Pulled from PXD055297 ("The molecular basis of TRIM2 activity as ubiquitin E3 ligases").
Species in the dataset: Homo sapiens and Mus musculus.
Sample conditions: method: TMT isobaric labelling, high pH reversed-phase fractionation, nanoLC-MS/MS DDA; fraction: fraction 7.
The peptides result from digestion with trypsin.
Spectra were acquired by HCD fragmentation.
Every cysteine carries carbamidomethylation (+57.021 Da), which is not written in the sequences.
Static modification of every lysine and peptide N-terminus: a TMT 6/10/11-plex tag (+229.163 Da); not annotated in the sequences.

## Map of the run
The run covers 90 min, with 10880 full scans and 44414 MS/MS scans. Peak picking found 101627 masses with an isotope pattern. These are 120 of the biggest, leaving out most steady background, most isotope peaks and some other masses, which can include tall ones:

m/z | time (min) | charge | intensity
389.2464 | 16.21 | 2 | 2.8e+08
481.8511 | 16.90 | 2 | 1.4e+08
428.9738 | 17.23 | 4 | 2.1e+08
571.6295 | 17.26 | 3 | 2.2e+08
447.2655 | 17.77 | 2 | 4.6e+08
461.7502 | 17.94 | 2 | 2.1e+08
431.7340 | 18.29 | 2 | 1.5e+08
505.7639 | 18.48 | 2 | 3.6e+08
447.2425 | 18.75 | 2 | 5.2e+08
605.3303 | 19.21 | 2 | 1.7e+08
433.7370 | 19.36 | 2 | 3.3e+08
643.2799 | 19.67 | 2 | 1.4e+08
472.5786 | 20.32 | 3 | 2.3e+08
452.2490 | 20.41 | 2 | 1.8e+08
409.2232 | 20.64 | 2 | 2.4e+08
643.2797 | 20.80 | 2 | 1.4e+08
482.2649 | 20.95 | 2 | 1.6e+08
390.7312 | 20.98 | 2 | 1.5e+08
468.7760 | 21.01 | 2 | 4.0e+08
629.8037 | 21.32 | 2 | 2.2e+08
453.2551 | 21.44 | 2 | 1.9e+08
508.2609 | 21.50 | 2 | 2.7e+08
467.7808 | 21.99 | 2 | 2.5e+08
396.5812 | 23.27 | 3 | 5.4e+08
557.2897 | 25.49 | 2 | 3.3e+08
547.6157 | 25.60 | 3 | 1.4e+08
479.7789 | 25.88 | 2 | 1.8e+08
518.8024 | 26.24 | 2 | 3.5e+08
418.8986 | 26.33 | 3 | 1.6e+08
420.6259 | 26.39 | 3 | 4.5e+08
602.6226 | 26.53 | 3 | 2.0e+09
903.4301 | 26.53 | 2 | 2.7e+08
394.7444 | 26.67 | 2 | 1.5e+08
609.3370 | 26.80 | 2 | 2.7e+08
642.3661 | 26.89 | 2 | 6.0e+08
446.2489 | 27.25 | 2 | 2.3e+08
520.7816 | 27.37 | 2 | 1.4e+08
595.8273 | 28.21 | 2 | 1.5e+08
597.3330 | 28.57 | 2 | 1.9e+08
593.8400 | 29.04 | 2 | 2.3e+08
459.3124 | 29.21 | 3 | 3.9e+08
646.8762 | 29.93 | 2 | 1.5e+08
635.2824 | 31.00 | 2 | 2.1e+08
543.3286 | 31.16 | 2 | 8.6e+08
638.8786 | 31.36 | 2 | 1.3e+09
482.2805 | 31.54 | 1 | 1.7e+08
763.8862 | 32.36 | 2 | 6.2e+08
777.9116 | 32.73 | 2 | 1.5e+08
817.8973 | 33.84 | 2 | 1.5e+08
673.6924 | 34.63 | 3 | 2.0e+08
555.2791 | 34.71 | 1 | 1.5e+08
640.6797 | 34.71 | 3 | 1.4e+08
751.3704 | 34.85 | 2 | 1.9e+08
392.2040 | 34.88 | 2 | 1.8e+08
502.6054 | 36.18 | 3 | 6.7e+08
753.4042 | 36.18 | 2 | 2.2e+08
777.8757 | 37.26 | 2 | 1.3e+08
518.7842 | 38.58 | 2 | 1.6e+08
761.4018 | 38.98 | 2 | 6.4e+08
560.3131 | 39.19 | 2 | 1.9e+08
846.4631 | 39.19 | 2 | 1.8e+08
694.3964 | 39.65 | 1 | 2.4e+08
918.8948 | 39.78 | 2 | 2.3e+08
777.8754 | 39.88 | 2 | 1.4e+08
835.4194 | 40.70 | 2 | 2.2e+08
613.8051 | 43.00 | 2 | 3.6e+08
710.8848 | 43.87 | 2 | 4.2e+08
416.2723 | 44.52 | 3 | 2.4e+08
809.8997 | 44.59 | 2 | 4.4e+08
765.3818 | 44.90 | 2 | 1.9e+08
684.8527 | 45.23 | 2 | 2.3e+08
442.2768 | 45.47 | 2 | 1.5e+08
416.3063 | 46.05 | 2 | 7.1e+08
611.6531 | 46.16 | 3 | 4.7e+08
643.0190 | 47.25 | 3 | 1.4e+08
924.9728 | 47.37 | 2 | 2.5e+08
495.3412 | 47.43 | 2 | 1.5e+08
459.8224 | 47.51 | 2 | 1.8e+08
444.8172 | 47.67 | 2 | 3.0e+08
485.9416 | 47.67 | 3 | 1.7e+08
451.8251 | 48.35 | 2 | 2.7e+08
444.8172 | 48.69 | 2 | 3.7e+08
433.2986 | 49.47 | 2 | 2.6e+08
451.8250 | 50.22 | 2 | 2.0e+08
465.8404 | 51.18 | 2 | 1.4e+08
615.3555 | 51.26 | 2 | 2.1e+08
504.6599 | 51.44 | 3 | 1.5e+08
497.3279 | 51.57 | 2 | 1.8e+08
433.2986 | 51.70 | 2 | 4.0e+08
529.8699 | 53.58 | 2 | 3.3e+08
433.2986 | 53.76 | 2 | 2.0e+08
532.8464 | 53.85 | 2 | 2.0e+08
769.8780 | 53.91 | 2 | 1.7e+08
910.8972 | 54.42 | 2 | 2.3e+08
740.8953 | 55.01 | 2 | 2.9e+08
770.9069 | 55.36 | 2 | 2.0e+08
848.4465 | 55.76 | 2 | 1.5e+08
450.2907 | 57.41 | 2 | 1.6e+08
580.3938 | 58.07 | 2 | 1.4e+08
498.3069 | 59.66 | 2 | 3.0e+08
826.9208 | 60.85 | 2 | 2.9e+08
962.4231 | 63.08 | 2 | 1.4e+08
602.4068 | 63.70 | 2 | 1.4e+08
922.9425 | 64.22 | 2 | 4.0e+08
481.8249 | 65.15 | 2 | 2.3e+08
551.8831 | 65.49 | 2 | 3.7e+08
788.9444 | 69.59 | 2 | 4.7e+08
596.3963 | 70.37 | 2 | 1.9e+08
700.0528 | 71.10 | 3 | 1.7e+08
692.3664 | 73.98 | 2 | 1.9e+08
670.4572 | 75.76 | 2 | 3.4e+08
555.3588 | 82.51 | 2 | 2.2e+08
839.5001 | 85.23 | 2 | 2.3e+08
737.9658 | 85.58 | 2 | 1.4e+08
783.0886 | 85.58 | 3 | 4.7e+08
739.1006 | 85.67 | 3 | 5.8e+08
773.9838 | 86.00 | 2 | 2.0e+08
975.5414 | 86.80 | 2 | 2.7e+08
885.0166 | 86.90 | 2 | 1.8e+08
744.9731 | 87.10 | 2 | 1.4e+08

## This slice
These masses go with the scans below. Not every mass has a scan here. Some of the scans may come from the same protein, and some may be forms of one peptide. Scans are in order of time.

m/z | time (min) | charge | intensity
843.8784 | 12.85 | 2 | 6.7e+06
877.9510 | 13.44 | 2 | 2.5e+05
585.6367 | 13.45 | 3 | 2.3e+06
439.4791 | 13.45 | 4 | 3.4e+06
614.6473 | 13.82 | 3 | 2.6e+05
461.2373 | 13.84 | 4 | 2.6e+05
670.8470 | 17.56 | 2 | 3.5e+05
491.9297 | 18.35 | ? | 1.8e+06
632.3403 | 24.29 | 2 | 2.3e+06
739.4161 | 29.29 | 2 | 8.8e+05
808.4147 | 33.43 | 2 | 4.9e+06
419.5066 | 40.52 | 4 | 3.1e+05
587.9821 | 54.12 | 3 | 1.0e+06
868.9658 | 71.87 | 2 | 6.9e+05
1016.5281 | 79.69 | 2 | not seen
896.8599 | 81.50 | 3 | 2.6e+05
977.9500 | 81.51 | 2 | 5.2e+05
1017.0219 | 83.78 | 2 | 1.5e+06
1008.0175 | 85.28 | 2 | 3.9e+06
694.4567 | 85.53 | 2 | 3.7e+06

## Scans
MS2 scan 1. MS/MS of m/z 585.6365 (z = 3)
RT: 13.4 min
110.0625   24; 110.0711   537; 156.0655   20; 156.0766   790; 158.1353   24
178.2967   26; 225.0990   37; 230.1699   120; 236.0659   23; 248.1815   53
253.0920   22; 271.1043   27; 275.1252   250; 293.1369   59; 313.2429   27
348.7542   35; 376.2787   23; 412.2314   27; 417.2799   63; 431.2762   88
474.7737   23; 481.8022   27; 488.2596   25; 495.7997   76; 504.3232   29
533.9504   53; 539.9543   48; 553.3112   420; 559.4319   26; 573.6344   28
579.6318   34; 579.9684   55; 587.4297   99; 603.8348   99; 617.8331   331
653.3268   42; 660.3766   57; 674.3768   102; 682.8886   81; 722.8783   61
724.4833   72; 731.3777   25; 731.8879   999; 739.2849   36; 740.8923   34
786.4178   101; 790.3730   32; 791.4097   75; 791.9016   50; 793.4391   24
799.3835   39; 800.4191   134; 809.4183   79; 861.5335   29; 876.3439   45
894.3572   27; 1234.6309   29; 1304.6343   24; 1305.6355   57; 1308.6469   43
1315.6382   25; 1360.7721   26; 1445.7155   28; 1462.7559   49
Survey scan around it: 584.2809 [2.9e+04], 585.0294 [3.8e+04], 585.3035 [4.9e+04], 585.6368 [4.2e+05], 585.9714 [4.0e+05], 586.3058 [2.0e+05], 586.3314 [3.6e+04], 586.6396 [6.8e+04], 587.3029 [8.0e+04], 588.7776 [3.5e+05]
Explained peaks: imm. H (110.07), y1 (156.08), int(DH-CO) (225.10), whole tag (230.17), int(DH) (253.09), y2-H2O (275.13), y2 (293.14), b3²⁺ (431.28), b4²⁺ (495.80), b5²⁺ (553.31), a1 (559.43), precursor-H2O³⁺ (579.63), precursor-NH3³⁺ (579.97), b1 (587.43), b6²⁺ (617.83), b7²⁺ (674.38), b8-H2O²⁺ (722.88), b2 (724.48), b8²⁺ (731.89), b9-H2O²⁺ (791.41), b9-NH3²⁺ (791.90), b9²⁺ (800.42), b3 (861.53), y7-H2O (876.34), y7 (894.36), b8 (1462.76)
Best candidate: KHHEDEIDHH
How sure: 0.99

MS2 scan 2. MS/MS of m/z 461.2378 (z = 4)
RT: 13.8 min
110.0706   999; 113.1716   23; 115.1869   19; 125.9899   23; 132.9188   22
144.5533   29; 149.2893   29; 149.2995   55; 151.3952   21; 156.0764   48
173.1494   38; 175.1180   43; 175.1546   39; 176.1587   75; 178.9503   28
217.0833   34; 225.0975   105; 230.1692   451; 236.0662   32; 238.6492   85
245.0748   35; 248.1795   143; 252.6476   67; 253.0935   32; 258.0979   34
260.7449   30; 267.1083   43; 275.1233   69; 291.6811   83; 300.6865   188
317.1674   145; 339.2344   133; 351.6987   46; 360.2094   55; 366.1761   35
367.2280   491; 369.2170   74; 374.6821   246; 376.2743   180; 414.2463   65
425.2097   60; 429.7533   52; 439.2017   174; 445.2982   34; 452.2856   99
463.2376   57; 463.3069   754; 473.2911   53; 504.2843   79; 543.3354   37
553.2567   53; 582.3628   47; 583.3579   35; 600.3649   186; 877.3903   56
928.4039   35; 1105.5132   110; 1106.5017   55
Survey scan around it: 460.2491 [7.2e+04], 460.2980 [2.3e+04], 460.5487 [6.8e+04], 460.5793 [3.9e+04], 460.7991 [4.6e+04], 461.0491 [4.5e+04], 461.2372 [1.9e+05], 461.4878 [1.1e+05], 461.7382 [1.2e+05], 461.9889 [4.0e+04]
Explained peaks: imm. H (110.07), int(ED-CO) (217.08), int(HS) (225.10), whole tag (230.17), int(ED) (245.07), b2²⁺ (252.65), int(DH) (253.09), int(HE) (267.11), int(HH) (275.12), y3-H2O²⁺ (291.68), y3²⁺ (300.69), b3²⁺ (317.17), a1 (339.23), y4-H2O²⁺ (360.21), int(IDH) (366.18), b1 (367.23), y4²⁺ (369.22), b4²⁺ (374.68), y1 (376.27), b5²⁺ (439.20), y2-H2O (445.30), y2 (463.31), b2 (504.28), b7²⁺ (553.26), y3 (600.36), b5 (877.39), b7 (1105.51)
Best candidate: HHEDEIDHHSK
How sure: 0.99

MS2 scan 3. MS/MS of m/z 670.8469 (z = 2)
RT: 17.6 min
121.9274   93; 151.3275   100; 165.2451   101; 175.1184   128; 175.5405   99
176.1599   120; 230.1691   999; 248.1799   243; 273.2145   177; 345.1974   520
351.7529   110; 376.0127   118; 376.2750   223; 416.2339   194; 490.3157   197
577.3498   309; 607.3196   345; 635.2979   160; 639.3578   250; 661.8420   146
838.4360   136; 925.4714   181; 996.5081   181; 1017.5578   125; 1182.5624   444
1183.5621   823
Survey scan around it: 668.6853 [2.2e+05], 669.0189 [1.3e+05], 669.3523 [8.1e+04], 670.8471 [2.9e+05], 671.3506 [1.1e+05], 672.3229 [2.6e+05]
Explained peaks: whole tag (230.17), b1 (345.20), y1 (376.28), b2 (416.23), y3 (490.32), y4 (577.35), precursor-H2O²⁺ (661.84), y6 (838.44), y7 (925.47), y8 (996.51)
Best candidate: DASCTSGGK
How sure: 0.99

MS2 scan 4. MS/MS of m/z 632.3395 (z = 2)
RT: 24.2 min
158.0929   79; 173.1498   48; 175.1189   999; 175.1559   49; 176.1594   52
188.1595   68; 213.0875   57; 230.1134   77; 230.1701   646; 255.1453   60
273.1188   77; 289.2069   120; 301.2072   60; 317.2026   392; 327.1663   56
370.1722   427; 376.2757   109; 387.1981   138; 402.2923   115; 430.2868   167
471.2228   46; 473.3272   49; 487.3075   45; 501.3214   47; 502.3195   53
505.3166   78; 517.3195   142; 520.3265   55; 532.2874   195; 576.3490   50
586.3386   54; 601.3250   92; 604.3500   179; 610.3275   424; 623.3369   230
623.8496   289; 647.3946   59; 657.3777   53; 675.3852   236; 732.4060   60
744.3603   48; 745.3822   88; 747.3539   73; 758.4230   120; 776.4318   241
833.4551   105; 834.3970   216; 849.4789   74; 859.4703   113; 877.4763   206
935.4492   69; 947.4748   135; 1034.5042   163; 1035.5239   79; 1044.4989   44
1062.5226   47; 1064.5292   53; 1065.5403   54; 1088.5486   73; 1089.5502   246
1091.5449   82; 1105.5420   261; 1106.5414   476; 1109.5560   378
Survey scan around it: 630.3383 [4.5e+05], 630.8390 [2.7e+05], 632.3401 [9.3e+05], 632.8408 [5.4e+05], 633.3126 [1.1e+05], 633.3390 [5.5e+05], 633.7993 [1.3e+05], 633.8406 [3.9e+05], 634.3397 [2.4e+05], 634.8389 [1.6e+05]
Explained peaks: y1-NH3 (158.09), y1 (175.12), int(PD) (213.09), whole tag (230.17), y2-NH3 (273.12), a1 (289.21), b1 (317.20), y3-NH3 (370.17), y3 (387.20), a2 (402.29), b2 (430.29), y4-NH3 (471.22), b3 (517.32), b4-H2O (586.34), b4 (604.35), precursor-H2O²⁺ (623.34), a5 (647.39), b5-H2O (657.38), b5 (675.39), y7 (747.35), b6-H2O (758.42), b6 (776.43), y8 (834.40), b7-H2O (859.47), b7 (877.48), y9 (947.47), b9 (1089.55)
Best candidate: SISSATTPDR
How sure: 0.99

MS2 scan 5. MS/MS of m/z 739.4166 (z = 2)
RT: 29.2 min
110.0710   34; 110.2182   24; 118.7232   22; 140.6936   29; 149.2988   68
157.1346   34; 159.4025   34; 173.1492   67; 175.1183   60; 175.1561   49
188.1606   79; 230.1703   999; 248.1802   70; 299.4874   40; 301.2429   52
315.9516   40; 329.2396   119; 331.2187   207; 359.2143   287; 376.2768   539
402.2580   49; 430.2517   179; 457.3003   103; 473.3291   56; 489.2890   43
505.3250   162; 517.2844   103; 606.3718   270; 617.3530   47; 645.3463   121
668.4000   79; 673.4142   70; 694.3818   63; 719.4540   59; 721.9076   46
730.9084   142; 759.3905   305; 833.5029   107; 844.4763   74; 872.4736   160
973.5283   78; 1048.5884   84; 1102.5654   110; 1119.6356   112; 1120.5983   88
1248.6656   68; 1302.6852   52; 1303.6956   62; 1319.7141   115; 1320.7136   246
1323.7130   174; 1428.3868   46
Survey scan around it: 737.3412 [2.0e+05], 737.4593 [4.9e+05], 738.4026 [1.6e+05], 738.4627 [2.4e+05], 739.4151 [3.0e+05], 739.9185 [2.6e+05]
Explained peaks: whole tag (230.17), a1 (331.22), b1 (359.21), y1 (376.28), a2 (402.26), b2 (430.25), a3 (489.29), y2 (505.33), b3 (517.28), y3 (606.37), a4 (617.35), b4 (645.35), y4 (719.45), precursor-NH3²⁺ (730.91), b5 (759.39), y5 (833.50), a6 (844.48), b6 (872.47), b7 (973.53), y7 (1048.59), b8 (1102.57), y8 (1119.64)
Best candidate: EASQNITEK
How sure: 0.99

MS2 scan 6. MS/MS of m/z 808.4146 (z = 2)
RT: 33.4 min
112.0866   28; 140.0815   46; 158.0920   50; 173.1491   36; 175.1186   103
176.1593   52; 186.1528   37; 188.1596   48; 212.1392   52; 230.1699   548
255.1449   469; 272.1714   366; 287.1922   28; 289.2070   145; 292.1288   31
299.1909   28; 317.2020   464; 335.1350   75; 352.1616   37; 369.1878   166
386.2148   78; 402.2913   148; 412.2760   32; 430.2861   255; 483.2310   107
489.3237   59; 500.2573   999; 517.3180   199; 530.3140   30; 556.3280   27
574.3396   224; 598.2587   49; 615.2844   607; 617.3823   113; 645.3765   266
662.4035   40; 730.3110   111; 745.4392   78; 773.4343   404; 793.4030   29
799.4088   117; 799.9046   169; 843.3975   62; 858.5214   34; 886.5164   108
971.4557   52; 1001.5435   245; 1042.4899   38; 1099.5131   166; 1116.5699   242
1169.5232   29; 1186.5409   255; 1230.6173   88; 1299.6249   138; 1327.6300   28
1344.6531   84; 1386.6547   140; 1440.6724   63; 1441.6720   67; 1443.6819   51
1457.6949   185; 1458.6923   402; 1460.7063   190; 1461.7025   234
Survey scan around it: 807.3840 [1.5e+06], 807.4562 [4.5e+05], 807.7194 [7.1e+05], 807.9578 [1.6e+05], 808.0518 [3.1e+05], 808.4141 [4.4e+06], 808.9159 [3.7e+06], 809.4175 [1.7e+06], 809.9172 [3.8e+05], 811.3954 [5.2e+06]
Explained peaks: imm. R-NH3 (112.09), y1-NH3 (158.09), y1 (175.12), whole tag (230.17), y2-NH3 (255.14), y2 (272.17), a1 (289.21), b1 (317.20), y3-NH3 (369.19), y3 (386.21), a2 (402.29), b2-H2O (412.28), b2 (430.29), y4-NH3 (483.23), a3 (489.32), y4 (500.26), b3 (517.32), b4-H2O (556.33), b4 (574.34), y5-NH3 (598.26), y5 (615.28), a5 (617.38), b5 (645.38), y6 (730.31), a6 (745.44), b6 (773.43), precursor-H2O²⁺ (799.41), precursor-NH3²⁺ (799.90), y7 (843.40), a7 (858.52), b7 (886.52), y8 (971.46), b8 (1001.54), y9 (1042.49), y10 (1099.51), b9 (1116.57), y11-NH3 (1169.52), y11 (1186.54), b10 (1230.62), y12 (1299.62), b11-NH3 (1327.63), b11 (1344.65)
Best candidate: SLSGAQIDDNNPR
How sure: 0.99

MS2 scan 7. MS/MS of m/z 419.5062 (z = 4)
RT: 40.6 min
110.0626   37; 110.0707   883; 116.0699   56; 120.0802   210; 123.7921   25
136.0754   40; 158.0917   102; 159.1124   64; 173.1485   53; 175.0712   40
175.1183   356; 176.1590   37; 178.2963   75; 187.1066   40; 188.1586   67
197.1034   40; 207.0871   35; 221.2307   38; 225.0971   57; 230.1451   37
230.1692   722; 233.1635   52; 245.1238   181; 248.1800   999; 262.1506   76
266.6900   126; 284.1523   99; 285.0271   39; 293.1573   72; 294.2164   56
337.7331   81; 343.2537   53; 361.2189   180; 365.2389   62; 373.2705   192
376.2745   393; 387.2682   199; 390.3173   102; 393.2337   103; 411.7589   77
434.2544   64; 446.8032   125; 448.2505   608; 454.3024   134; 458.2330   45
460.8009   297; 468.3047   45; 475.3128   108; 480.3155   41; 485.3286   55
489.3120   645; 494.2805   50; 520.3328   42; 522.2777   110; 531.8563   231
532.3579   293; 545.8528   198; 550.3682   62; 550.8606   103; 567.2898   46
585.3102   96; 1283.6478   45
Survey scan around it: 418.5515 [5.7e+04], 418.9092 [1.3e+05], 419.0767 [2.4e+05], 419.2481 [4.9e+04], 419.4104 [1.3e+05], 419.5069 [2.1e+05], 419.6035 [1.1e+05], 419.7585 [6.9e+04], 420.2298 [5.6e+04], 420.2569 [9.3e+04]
Explained peaks: imm. H (110.07), imm. F (120.08), y1-NH3 (158.09), int(SV-CO) (159.11), y1 (175.12), int(SV) (187.11), int(HS-CO) (197.10), int(HS-H2O) (207.09), int(HS) (225.10), whole tag (230.17), y2-NH3 (245.12), y2 (262.15), y5-H2O²⁺ (284.15), y5²⁺ (293.16), b2²⁺ (337.73), y3 (361.22), b3²⁺ (387.27), y4 (448.25), b4²⁺ (460.80), b5²⁺ (489.31), b6²⁺ (545.85), y5 (585.31)
Best candidate: SKVFGLHSVSR
How sure: 0.99

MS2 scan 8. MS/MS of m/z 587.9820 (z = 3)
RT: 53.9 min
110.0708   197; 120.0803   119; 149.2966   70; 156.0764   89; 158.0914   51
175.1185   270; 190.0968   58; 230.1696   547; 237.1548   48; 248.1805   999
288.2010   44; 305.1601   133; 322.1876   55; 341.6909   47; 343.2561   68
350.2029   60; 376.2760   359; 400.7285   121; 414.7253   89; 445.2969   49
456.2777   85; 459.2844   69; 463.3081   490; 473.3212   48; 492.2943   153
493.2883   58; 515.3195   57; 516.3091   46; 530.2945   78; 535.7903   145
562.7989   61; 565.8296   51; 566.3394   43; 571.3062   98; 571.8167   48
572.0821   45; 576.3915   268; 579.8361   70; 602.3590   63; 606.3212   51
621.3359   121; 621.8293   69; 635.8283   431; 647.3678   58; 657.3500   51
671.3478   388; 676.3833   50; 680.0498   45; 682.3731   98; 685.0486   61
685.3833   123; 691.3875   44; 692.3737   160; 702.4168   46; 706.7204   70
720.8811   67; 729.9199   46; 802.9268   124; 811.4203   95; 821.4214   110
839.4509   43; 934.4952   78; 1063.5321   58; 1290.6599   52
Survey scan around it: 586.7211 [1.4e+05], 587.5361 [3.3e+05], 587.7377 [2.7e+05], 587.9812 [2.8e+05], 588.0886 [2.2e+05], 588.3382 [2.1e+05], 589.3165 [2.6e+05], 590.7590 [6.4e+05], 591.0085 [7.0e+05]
Explained peaks: imm. F (120.08), y1-NH3 (158.09), y1 (175.12), whole tag (230.17), b2²⁺ (237.15), y2-NH3 (305.16), y2 (322.19), b4-NH3²⁺ (341.69), b4²⁺ (350.20), b5²⁺ (414.73), b2-NH3 (456.28), y4 (492.29), b7²⁺ (535.79), b8-NH3²⁺ (562.80), b8²⁺ (571.31), y5 (621.34), b9²⁺ (635.83), b10²⁺ (671.35), b4-NH3 (682.37), y6 (692.37), b11²⁺ (720.88), b5-NH3 (811.42), y7 (821.42), y8 (934.50), y9 (1063.53)
Best candidate: SRPEELEAEAVFR
How sure: 0.99

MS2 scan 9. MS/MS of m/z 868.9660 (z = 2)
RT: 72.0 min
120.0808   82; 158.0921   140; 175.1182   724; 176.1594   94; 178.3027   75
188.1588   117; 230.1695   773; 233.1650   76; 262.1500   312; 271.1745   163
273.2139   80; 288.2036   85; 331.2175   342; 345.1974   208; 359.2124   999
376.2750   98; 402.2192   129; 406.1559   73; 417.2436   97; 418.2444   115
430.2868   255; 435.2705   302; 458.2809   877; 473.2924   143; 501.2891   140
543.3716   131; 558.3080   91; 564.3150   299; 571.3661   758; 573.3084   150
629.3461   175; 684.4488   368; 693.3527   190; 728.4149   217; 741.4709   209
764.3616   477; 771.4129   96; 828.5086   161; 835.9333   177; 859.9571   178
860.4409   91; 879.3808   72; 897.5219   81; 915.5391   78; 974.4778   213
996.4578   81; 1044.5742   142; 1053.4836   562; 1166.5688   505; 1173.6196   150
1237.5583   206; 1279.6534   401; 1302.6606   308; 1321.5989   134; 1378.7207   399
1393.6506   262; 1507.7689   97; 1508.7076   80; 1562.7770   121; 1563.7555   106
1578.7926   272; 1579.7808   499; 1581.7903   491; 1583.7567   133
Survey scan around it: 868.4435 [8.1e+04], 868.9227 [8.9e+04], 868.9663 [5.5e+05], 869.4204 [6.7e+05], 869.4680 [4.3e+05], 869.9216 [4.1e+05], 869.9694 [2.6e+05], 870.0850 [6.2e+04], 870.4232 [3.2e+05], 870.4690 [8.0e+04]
Explained peaks: imm. F (120.08), y1-NH3 (158.09), y1 (175.12), whole tag (230.17), y2-NH3 (271.17), y2 (288.20), a1 (331.22), b1 (359.21), y3-NH3 (418.24), a2 (430.29), y3 (435.27), b2 (458.28), a3 (543.37), y4 (564.32), b3 (571.37), b4 (684.45), y5 (693.35), b5 (741.47), b6 (828.51), precursor-H2O²⁺ (859.96), b7-H2O (897.52), b7 (915.54), y8 (996.46), b8 (1044.57), y9 (1053.48), y10 (1166.57), b9 (1173.62), y11 (1279.65), b10 (1302.66), y12 (1378.72)
Best candidate: EVILGSSEEEFIR
How sure: 0.99
Apparently also in the isolation window: DGVGAVMDSMELER [z=2] - b2 (402.22), y3 (417.24), b3 (501.29), b4 (558.31), b5 (629.35), b6 (728.41), y6 (764.36), b8 (974.48), y11 (1237.56), b11 (1321.60), y13 (1393.65)

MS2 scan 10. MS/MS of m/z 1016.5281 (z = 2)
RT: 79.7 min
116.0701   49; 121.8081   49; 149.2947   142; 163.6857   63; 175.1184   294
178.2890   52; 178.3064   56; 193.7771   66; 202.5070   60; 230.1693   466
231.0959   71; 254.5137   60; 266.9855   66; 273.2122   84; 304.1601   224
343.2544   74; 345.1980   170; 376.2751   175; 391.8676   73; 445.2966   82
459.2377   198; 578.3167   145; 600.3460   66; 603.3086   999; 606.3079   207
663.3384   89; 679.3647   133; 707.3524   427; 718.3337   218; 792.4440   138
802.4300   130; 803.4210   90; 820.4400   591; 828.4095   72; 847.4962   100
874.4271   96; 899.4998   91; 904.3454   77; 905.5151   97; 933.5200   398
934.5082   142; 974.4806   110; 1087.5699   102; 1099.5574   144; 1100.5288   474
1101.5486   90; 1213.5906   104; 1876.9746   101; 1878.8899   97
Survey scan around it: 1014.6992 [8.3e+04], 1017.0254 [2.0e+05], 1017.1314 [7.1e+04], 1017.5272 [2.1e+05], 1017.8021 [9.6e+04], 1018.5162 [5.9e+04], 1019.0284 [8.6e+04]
Explained peaks: y1 (175.12), whole tag (230.17), y2 (304.16), b1 (345.20), b2 (459.24), a3 (578.32), y5 (603.31), b3 (606.31), b4 (707.35), a5 (792.44), b5-H2O (802.43), b5-NH3 (803.42), b5 (820.44), b6 (933.52)
Best candidate: DNFTLIPEGVNGIEER
How sure: 0.99

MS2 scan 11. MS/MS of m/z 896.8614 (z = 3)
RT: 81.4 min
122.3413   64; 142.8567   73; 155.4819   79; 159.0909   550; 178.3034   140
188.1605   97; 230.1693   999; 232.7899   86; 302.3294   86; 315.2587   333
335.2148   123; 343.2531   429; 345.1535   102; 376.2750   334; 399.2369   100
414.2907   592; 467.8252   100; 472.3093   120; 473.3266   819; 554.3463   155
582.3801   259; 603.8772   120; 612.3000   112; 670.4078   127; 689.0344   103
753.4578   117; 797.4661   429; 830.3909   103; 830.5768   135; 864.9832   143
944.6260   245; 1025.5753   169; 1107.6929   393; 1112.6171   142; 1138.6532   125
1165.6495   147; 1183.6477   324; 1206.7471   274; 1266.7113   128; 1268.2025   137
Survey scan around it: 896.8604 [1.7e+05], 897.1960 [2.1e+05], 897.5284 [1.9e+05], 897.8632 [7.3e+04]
Explained peaks: imm. W (159.09), whole tag (230.17), a1 (315.26), b1 (343.25), int(SAW) (345.15), y1 (376.28), int(WIV) (399.24), b2 (414.29), int(NK) (472.31), y2 (473.33), y5²⁺ (554.35), b4 (582.38), y6²⁺ (603.88), int(PASQID) (612.30), y8²⁺ (753.46), b6 (797.47), y3 (830.58), y4 (944.63), b8 (1025.58), y5 (1107.69), b9 (1112.62), b10-H2O (1165.65), b10 (1183.65), y6 (1206.75)
Best candidate: IAPASQIDSAWIVYNKPK
How sure: 0.99

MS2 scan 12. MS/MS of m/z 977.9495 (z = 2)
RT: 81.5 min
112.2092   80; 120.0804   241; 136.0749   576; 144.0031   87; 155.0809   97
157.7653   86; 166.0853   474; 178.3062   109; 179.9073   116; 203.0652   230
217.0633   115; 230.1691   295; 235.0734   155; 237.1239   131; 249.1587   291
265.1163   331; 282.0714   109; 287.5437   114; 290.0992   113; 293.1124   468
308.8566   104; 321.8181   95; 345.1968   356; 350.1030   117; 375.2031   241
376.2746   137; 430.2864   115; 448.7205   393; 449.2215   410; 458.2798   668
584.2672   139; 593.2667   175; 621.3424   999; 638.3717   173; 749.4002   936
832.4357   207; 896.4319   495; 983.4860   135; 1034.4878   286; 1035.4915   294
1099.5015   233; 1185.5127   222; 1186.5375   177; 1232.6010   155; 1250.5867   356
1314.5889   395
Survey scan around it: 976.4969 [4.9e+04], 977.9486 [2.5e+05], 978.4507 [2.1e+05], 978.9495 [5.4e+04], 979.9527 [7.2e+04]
Explained peaks: imm. F (120.08), imm. Y (136.07), y1 (166.09), int(SD) (203.07), int(M(+15.99)S-H2O) (217.06), whole tag (230.17), int(M(+15.99)S) (235.07), y2 (237.12), int(YE-CO) (265.12), int(SDS) (290.10), int(YE) (293.11), b1 (345.20), int(M(+15.99)SD) (350.10), a2 (430.29), b2 (458.28), b3 (621.34), b4 (749.40), b5-CH4SO (832.44), b5 (896.43), b8 (1185.51)
Best candidate: DLYQM(+15.99)SDSQLYEAF
How sure: 0.99

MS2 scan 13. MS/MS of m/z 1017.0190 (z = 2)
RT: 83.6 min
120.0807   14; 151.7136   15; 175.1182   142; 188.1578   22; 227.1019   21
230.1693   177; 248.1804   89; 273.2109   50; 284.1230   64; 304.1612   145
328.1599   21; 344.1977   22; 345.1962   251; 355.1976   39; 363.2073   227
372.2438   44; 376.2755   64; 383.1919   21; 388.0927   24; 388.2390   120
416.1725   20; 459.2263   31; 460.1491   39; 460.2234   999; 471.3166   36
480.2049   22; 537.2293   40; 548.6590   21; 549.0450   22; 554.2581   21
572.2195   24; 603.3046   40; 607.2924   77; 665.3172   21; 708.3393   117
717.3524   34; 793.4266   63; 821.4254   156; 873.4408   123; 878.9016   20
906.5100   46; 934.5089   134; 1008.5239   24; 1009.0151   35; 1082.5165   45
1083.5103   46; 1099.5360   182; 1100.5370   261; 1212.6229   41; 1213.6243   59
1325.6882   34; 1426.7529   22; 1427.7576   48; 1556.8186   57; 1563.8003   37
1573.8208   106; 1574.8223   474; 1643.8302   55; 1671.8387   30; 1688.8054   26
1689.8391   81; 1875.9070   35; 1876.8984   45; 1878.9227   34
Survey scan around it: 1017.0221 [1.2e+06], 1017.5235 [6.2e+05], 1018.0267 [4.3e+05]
Compared with scan 10, the neutral mass is about 0.98 Da heavier. The peaks in common include that scan's b1, y1, y2 and y5. Moved by the same mass: scan 10's b2 to 460.22, b3 to 607.29, b4 to 708.34, b5 to 821.43, b6 to 934.51.
Explained peaks: imm. F (120.08), y1 (175.12), int(PE) (227.10), whole tag (230.17), int(PEG) (284.12), y2 (304.16), int(GVNG) (328.16), b1 (345.20), int(PEGV) (383.19), y3-NH3 (416.17), b2 (460.22), int(PEGVNG) (554.26), y5 (603.30), b3 (607.29), b4 (708.34), y6 (717.35), a5 (793.43), b5 (821.43), y8 (873.44), a6 (906.51), b6 (934.51), y10-NH3 (1082.52), y10-NH3+i (1083.51), y10 (1099.54), y11 (1212.62), y11+i (1213.62), y13 (1426.75), y14 (1573.82)
Best candidate: DN(+0.98)FTLIPEGVNGIEER
How sure: 0.99

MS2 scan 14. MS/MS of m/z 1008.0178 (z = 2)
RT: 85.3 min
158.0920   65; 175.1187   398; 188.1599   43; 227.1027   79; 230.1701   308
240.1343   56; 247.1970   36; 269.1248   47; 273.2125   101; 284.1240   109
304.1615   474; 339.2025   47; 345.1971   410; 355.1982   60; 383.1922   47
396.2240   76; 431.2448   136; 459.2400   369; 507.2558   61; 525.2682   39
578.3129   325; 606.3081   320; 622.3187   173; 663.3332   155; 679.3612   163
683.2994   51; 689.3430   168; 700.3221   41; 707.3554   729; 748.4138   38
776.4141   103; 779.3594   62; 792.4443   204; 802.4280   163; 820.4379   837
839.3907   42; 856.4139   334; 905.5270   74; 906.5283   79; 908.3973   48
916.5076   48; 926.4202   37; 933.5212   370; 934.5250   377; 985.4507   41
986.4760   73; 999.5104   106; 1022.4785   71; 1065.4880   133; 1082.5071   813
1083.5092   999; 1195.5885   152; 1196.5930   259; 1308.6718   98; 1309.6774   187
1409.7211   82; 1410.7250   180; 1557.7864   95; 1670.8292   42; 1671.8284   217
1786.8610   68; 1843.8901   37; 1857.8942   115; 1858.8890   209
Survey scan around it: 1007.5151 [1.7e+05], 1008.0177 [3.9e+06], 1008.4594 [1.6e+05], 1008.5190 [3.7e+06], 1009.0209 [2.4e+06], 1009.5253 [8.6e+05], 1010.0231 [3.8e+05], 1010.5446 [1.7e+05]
Compared with scan 10, this peptide measures about 17.02 Da lighter. Shared peaks include scan 10's b1, b2, b3, b4, b5, b6, y1 and y2.
Explained peaks: y1-NH3 (158.09), y1 (175.12), int(PE) (227.10), whole tag (230.17), int(PEG) (284.12), y2 (304.16), b1 (345.20), int(PEGV) (383.19), a2 (431.24), b2 (459.24), a3 (578.31), b3 (606.31), a4 (679.36), y6-NH3 (683.30), b4-H2O (689.34), y6 (700.32), b4 (707.36), a5 (792.44), b5-H2O (802.43), b5 (820.44), y8-NH3 (839.39), y8 (856.41), a6 (905.53), a6+i (906.53), b6-NH3 (916.51), b6 (933.52), b6+i (934.53), y9 (985.45), precursor-NH3²⁺ (999.51), y10-NH3 (1065.49), y10 (1082.51), y10+i (1083.51), y11 (1195.59), y12 (1308.67), y13 (1409.72), y15 (1670.83)
Best candidate: DNFTLIPEGVN(-17.03)GIEER
How sure: 0.70
Lower-ranked matches: none of these 0.30

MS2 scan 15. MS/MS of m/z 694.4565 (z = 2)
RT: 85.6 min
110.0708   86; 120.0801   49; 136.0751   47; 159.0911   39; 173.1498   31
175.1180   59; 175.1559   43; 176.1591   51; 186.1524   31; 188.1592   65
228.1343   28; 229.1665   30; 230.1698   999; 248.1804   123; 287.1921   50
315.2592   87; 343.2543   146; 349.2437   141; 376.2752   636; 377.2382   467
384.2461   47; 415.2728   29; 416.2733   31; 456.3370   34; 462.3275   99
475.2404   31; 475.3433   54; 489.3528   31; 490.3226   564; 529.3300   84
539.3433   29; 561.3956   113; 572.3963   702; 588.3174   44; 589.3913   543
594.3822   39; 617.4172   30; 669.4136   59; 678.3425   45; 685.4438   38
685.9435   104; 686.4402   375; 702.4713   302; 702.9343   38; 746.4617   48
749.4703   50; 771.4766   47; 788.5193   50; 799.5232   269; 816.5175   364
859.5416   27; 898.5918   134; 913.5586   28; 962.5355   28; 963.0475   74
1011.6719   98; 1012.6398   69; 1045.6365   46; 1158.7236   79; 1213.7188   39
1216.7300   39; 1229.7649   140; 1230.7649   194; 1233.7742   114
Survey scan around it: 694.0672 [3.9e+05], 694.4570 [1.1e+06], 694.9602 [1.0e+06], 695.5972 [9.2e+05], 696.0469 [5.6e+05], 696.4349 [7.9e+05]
Explained peaks: imm. F (120.08), int(LN) (228.13), whole tag (230.17), a1 (349.24), y1 (376.28), b1 (377.24), a2 (462.33), y2 (475.34), b2 (490.32), a3 (561.40), y3 (572.40), b3 (589.39), y4-NH3 (669.41), precursor-NH3²⁺ (685.94), y4 (686.44), b4 (702.47), a5 (788.52), y5 (799.52), b5 (816.52), y6 (898.59), y7 (1011.67), b7 (1012.64)
Best candidate: FLVLNPVK
How sure: 0.99

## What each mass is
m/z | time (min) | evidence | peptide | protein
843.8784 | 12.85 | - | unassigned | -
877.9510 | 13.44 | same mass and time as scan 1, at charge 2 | KHHEDEIDHH | Atp5if1
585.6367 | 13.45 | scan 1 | KHHEDEIDHH | Atp5if1
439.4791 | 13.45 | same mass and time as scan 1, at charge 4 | KHHEDEIDHH | Atp5if1
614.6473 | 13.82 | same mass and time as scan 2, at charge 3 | HHEDEIDHHSK | Atp5if1
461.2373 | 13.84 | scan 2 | HHEDEIDHHSK | Atp5if1
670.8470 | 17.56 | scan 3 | DASCTSGGK | Pikfyve
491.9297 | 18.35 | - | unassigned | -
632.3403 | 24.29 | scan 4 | SISSATTPDR | Mark3
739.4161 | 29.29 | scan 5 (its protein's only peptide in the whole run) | EASQNITEK | Mtrfr (rests on one peptide)
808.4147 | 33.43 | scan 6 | SLSGAQIDDNNPR | Crmp1
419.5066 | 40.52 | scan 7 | SKVFGLHSVSR | Crmp1
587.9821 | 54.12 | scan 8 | SRPEELEAEAVFR | Crmp1 (or a close relative)
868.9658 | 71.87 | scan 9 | EVILGSSEEEFIR | Pikfyve
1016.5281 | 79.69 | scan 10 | DNFTLIPEGVNGIEER | Crmp1 (or a close relative)
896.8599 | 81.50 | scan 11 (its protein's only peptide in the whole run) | IAPASQIDSAWIVYNKPK | Anapc1 (rests on one peptide)
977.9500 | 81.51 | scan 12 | DLYQM(+15.99)SDSQLYEAF | Crmp1
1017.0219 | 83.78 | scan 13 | DN(+0.98)FTLIPEGVNGIEER | Crmp1 (or a close relative)
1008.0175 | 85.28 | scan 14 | DNFTLIPEGVN(-17.03)GIEER (uncertain) | Crmp1 (or a close relative), if the peptide is right
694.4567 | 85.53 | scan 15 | FLVLNPVK | Mark3

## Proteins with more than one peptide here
- Scans 1 and 2: 2 peptides of ATPase inhibitor, mitochondrial (Atp5if1, O35143). These scans cover residues 72-83 of its 106 residues.
- Scans 3 and 9: 2 peptides of 1-phosphatidylinositol 3-phosphate 5-kinase (Pikfyve, Q9Z1T6). These scans cover residues 1174-1182 and 1834-1846 of its 2097 residues.
- Scans 4 and 15: 2 peptides of MAP/microtubule affinity-regulating kinase 3 (Mark3, Q03141). These scans cover residues 287-294 and 543-552 of its 753 residues.
- Scans 6, 7, 8, 10, 12 and 13: 5 peptides of Dihydropyrimidinase-related protein 1 (Crmp1, P97427). These scans cover residues 172-185, 226-238, 346-361, 486-496 and 540-552 of its 572 residues. 2 of the peptides could also come from a close relative. Scan 14 may belong here too.